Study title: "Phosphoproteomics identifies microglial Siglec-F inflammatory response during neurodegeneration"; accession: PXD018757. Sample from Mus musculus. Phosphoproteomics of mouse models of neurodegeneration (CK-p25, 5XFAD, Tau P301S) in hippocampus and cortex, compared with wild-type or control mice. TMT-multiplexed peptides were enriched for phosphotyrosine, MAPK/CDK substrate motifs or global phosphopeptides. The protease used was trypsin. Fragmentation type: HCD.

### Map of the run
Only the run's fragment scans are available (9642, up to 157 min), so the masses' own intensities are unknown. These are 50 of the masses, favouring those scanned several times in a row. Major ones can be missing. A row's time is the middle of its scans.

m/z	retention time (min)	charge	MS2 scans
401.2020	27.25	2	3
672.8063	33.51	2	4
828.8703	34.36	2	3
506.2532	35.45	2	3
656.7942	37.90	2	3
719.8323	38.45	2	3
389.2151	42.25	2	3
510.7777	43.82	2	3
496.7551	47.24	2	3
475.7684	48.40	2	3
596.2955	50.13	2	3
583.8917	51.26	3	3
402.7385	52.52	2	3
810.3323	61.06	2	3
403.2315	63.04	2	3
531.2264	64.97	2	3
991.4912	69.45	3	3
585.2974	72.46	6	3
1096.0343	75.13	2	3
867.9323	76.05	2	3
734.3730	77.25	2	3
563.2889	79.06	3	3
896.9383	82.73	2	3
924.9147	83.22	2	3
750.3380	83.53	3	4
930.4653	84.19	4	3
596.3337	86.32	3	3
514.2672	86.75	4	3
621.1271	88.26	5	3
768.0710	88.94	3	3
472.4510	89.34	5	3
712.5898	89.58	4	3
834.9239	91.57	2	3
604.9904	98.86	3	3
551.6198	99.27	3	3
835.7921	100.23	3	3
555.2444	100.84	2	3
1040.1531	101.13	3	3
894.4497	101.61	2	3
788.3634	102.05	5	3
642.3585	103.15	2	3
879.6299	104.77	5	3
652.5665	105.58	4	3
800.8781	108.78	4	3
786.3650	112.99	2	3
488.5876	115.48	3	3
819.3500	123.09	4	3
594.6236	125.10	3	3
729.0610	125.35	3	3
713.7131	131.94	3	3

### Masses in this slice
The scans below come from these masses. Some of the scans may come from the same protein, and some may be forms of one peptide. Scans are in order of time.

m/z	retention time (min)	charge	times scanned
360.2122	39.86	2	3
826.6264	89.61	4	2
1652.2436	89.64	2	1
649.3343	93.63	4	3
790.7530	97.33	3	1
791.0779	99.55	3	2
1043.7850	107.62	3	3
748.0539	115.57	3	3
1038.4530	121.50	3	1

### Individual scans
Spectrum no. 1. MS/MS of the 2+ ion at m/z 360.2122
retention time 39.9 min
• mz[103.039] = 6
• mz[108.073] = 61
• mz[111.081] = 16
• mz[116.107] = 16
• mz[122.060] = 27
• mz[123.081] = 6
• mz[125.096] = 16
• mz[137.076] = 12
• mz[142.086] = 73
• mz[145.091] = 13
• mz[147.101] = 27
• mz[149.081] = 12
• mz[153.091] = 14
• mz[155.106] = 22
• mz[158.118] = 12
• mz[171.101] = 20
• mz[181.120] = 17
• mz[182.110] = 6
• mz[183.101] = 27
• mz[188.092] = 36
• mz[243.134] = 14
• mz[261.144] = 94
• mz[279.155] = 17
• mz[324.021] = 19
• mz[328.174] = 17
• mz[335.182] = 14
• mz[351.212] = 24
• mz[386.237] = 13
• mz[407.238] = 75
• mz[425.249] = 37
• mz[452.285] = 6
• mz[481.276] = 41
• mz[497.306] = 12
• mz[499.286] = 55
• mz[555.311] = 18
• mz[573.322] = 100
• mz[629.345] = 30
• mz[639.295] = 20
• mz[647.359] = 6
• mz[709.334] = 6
Peak assignments: none
Best match: unassigned

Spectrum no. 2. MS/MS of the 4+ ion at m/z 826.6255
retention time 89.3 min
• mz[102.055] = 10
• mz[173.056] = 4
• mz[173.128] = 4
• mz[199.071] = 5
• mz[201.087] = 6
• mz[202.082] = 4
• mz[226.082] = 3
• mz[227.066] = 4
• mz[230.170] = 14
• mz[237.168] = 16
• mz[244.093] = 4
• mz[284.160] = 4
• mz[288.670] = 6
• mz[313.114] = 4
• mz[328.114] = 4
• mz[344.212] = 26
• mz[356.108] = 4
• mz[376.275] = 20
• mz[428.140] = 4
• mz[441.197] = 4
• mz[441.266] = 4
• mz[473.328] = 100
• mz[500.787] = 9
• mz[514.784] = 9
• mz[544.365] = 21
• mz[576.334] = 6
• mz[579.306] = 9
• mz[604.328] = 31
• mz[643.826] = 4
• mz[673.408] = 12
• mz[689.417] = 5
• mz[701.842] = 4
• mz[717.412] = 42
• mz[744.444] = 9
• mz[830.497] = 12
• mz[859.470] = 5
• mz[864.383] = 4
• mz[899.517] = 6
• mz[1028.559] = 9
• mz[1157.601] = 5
Peak assignments:
ion	m/z
y1	376.275
y2	473.328
y2 2+	237.168
y3	544.365
y4	673.408
y5	744.444
y6	859.470
b1	344.212
b2	441.266
b3	604.328
b4	717.412
b5	830.497
b6-H3PO4	899.517
b7-H3PO4	1028.559
b8-H3PO4	1157.601
a3	576.334
a4	689.417
DG internal	173.056
AE internal	201.087
NS internal	202.082
EN-H2O internal	226.082
EN internal	244.093
imm E	102.055
whole tag	230.170
Best match: (tmt)-NPYLLS(ph)EEEDGDGDASIENSDAEAPK(tmt)
Conf.: near certain
Alternative assignments: none
Protein: Ribosome quality control complex subunit NEMF (Nemf, Q8CCP0)

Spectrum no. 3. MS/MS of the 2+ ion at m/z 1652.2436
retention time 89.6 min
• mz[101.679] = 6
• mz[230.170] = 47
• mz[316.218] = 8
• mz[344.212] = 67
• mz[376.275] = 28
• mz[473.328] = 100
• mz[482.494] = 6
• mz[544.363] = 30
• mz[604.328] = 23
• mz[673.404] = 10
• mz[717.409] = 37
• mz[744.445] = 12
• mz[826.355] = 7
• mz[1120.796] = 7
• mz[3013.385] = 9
Peak assignments:
ion	m/z
y1	376.275
y2	473.328
y3	544.363
y4	673.404
y5	744.445
b1	344.212
b3	604.328
b4	717.409
a1	316.218
whole tag	230.170
Best match: (tmt)-NPYLLSEEEDGDGDASIENS(ph)DAEAPK(tmt)
Conf.: long shot
Alternative assignments: (tmt)-NPYLLS(ph)EEEDGDGDASIENSDAEAPK(tmt) - long shot; (tmt)-NPYLLSEEEDGDGDAS(ph)IENSDAEAPK(tmt) - long shot
Protein: Ribosome quality control complex subunit NEMF (Nemf, Q8CCP0)

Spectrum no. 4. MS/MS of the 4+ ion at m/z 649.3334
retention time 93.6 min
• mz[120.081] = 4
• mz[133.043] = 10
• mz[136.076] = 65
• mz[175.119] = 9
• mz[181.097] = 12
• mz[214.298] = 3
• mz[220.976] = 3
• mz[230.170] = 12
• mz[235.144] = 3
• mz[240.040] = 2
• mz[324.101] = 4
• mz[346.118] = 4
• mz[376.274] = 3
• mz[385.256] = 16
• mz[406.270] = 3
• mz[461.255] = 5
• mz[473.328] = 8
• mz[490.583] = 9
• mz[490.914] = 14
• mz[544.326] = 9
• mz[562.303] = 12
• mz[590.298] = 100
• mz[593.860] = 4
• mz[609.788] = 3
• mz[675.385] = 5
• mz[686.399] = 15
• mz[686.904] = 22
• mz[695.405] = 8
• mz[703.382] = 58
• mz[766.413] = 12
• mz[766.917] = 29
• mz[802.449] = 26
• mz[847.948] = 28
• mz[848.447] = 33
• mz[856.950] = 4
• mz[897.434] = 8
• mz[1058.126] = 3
Peak assignments:
ion	m/z
y1	175.119
y3	385.256
b3	461.255
b4	590.298
b5	703.382
b6	802.449
y5-H3PO4 2+	406.270
y7-H3PO4 2+	544.326
y8-H3PO4 2+	593.860
y10-H3PO4 2+	686.399
y11-H3PO4 2+	766.413
y12-H3PO4 2+	847.948
a4	562.303
a5	675.385
YC(cam) internal	324.101
C(cam)GQ internal	346.118
imm F	120.081
imm C(cam)	133.043
imm Y	136.076
whole tag	230.170
y10-H3PO4 2+ isotope	686.904
y12-H3PO4 2+ isotope	848.447
Best match: (tmt)-SSGEIVYC(cam)GQVFEK(tmt)S(ph)PLR
Conf.: near certain
Alternative assignments: none
Protein: Large ribosomal subunit protein eL20 (Rpl18a, P62717)

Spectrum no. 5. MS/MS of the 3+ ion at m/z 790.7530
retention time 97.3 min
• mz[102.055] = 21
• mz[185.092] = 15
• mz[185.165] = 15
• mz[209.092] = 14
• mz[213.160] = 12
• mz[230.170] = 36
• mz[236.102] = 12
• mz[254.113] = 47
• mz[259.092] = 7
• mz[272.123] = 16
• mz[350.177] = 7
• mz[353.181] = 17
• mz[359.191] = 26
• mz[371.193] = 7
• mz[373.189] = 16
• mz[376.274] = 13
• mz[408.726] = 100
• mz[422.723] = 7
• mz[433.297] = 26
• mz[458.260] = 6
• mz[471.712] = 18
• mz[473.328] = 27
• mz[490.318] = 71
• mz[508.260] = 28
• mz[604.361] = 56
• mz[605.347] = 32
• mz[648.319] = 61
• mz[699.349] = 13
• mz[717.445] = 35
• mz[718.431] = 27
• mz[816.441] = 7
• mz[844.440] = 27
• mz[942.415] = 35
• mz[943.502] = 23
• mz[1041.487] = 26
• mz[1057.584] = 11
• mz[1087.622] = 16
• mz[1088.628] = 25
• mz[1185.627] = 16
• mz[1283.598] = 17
Peak assignments:
ion	m/z
y1	376.274
y2	433.297
y3	490.318
y4	604.361
y5	717.445
y9	1087.622
b2	508.260
b6	942.415
b7	1041.487
b4-H3PO4	648.319
b6-H3PO4	844.440
b7-H3PO4	943.502
b9-H3PO4	1185.627
PS internal	185.092
VI-CO internal	185.165
VI internal	213.160
PSS-H2O internal	254.113
PSS internal	272.123
PSSV internal	371.193
imm E	102.055
whole tag	230.170
Best match: (tmt)-YDAS(ph)PVVIEPSSVLNGGK(tmt)
Conf.: near certain
Alternative assignments: none
Protein: Ubiquitin carboxyl-terminal hydrolase 32 (Usp32, F8VPZ3)

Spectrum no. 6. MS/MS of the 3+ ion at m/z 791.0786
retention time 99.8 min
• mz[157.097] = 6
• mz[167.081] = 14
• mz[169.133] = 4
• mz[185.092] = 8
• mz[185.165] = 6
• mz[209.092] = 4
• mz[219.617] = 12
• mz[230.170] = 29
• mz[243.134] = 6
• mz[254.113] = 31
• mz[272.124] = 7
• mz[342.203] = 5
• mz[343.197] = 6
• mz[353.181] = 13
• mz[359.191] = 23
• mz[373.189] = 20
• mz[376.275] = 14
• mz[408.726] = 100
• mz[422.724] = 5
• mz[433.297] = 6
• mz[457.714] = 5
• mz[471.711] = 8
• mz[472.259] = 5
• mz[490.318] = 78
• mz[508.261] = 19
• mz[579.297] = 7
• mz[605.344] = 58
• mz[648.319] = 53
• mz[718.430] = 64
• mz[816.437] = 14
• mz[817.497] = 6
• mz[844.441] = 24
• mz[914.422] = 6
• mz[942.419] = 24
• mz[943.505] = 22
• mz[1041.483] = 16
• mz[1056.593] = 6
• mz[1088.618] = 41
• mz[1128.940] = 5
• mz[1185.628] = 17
Relative to scan 5, the neutral mass is about 0.98 Da heavier. The peaks in common include scan 5's b2, b6, b7, y1, y2 and y3. Moved by the same mass: scan 5's y4 to 605.344, y5 to 718.430, y9 to 1088.618.
Peak assignments:
ion	m/z
y1	376.275
y2	433.297
y3	490.318
y4	605.344
y5	718.430
y6	817.497
y9	1088.618
b2	508.261
b3	579.297
b6	942.419
b7	1041.483
b4-H3PO4	648.319
b6-H3PO4	844.441
b7-H3PO4	943.505
b8-H3PO4	1056.593
b9-H3PO4	1185.628
a6	914.422
PS-CO internal	157.097
PS-H2O internal	167.081
PS internal	185.092
IE internal	243.134
PSS-H2O internal	254.113
PSS internal	272.124
VIE internal	342.203
whole tag	230.170
Best match: (tmt)-YDAS(ph)PVVIEPSSVLN(deam)GGK(tmt)
Conf.: very likely
Alternative assignments: none
Protein: Ubiquitin carboxyl-terminal hydrolase 32 (Usp32, F8VPZ3)

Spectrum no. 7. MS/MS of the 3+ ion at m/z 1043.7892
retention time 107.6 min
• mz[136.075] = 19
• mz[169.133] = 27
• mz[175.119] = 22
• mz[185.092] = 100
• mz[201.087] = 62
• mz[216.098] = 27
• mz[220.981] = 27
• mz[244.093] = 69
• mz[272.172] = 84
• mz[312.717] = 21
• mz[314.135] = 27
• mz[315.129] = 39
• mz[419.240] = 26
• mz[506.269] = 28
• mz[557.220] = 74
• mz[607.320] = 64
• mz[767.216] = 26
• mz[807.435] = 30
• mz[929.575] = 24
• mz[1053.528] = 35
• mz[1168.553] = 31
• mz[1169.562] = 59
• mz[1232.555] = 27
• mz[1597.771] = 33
Peak assignments:
ion	m/z
y1	175.119
y2	272.172
y3	419.240
y4	506.269
y5	607.320
y7	807.435
y10	1232.555
b2	185.092
b3	314.135
b5	557.220
y9-CH4SO	1053.528
AE internal	201.087
SQ internal	216.098
EN internal	244.093
AEN internal	315.129
imm Y	136.075
Best match: (ac)-AAENEASQESALGAYS(ph)PVDYM(ox)SITSFPR
Conf.: toss-up
Alternative assignments: (ac)-AAENEAS(ph)QESALGAYSPVDYM(ox)SITSFPR - long shot; (ac)-AAENEASQES(ph)ALGAYSPVDYM(ox)SITSFPR - long shot; (ac)-AAENEASQESALGAY(ph)SPVDYM(ox)SITSFPR - long shot
Protein: Glutathione hydrolase 7 (Ggt7, Q99JP7)

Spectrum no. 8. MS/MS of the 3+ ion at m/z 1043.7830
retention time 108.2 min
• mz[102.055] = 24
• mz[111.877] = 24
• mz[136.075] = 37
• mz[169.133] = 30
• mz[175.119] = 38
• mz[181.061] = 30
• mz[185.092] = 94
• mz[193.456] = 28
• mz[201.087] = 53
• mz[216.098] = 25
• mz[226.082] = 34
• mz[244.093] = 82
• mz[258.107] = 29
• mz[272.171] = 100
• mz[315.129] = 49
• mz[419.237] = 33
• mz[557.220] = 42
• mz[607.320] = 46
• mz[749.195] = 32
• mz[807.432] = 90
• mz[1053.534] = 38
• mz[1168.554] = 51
Peak assignments:
ion	m/z
y1	175.119
y2	272.171
y3	419.237
y5	607.320
y7	807.432
b2	185.092
b5	557.220
y9-CH4SO	1053.534
y10-CH4SO	1168.554
AE internal	201.087
SQ internal	216.098
EN-H2O internal	226.082
EN internal	244.093
QE internal	258.107
AEN internal	315.129
imm E	102.055
imm Y	136.075
Best match: (ac)-AAENEASQESALGAYS(ph)PVDYM(ox)SITSFPR
Conf.: long shot
Alternative assignments: (ac)-AAENEASQESALGAYSPVDY(ph)M(ox)SITSFPR - long shot; (ac)-AAENEAS(ph)QESALGAYSPVDYM(ox)SITSFPR - long shot; (ac)-AAENEASQESALGAY(ph)SPVDYM(ox)SITSFPR - long shot
Protein: Glutathione hydrolase 7 (Ggt7, Q99JP7), if the peptide is right

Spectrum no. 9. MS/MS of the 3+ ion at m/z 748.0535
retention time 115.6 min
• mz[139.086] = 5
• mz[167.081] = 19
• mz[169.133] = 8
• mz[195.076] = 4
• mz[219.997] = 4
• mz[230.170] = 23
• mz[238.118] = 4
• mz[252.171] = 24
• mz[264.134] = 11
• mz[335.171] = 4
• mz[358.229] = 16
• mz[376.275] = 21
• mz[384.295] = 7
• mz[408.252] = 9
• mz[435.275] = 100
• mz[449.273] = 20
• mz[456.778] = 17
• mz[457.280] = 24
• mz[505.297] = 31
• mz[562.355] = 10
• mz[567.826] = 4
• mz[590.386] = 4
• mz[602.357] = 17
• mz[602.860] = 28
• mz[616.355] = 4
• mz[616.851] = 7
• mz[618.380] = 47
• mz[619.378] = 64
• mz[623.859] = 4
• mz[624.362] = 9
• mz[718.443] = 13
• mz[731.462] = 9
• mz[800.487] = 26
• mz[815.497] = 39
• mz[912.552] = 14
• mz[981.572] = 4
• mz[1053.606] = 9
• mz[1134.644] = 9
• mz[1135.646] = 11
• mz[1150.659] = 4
Peak assignments:
ion	m/z
y1	376.275
y2	562.355
y3	619.378
y4	718.443
y5	815.497
y5 2+	408.252
y6	912.552
y6 2+	456.778
b1	358.229
b2	505.297
b3	618.380
b4	731.462
y7-H3PO4	981.572
y10-H3PO4 2+	623.859
b5-H3PO4	800.487
a3	590.386
whole tag	230.170
Best match: (tmt)-QFLIS(ph)PPAS(ph)PPVGWK(tmt)
Conf.: near certain
Alternative assignments: none
Protein: Calcipressin-1 (Rcan1, Q9JHG6) (or a close relative)

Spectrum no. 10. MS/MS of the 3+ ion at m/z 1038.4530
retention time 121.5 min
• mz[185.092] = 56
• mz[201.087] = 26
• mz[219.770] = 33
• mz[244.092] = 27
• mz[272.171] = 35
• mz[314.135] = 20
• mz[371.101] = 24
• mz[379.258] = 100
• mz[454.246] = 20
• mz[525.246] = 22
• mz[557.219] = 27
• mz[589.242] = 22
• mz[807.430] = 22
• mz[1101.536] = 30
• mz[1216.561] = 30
Peak assignments:
ion	m/z
y2	272.171
y7	807.430
y9	1101.536
y10	1216.561
b2	185.092
b3	314.135
b5	557.219
AE internal	201.087
EN internal	244.092
Best match: (ac)-AAENEASQESALGAYS(ph)PVDYMSITSFPR
Conf.: toss-up
Alternative assignments: (ac)-AAENEASQESALGAY(ph)SPVDYMSITSFPR - long shot; (ac)-AAENEASQES(ph)ALGAYSPVDYMSITSFPR - long shot; (ac)-AAENEAS(ph)QESALGAYSPVDYMSITSFPR - long shot
Protein: Glutathione hydrolase 7 (Ggt7, Q99JP7)

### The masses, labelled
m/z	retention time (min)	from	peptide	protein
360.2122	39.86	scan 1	no label	-
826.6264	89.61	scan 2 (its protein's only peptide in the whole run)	(tmt)-NPYLLS(ph)EEEDGDGDASIENSDAEAPK(tmt)	Nemf (rests on one peptide)
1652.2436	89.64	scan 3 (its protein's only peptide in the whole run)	(tmt)-NPYLLSEEEDGDGDASIENS(ph)DAEAPK(tmt) (site uncertain)	Nemf (rests on one peptide)
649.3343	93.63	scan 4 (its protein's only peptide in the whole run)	(tmt)-SSGEIVYC(cam)GQVFEK(tmt)S(ph)PLR	Rpl18a (rests on one peptide)
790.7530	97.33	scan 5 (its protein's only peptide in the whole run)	(tmt)-YDAS(ph)PVVIEPSSVLNGGK(tmt)	Usp32 (rests on one peptide)
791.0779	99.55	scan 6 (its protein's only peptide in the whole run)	(tmt)-YDAS(ph)PVVIEPSSVLN(deam)GGK(tmt)	Usp32 (rests on one peptide)
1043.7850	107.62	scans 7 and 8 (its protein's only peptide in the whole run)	(ac)-AAENEASQESALGAYS(ph)PVDYM(ox)SITSFPR (site uncertain)	Ggt7 (rests on one peptide)
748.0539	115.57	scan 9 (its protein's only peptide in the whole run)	(tmt)-QFLIS(ph)PPAS(ph)PPVGWK(tmt)	Rcan1 (or a close relative) (rests on one peptide)
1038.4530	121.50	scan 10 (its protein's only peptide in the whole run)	(ac)-AAENEASQESALGAYS(ph)PVDYMSITSFPR (site uncertain)	Ggt7 (rests on one peptide)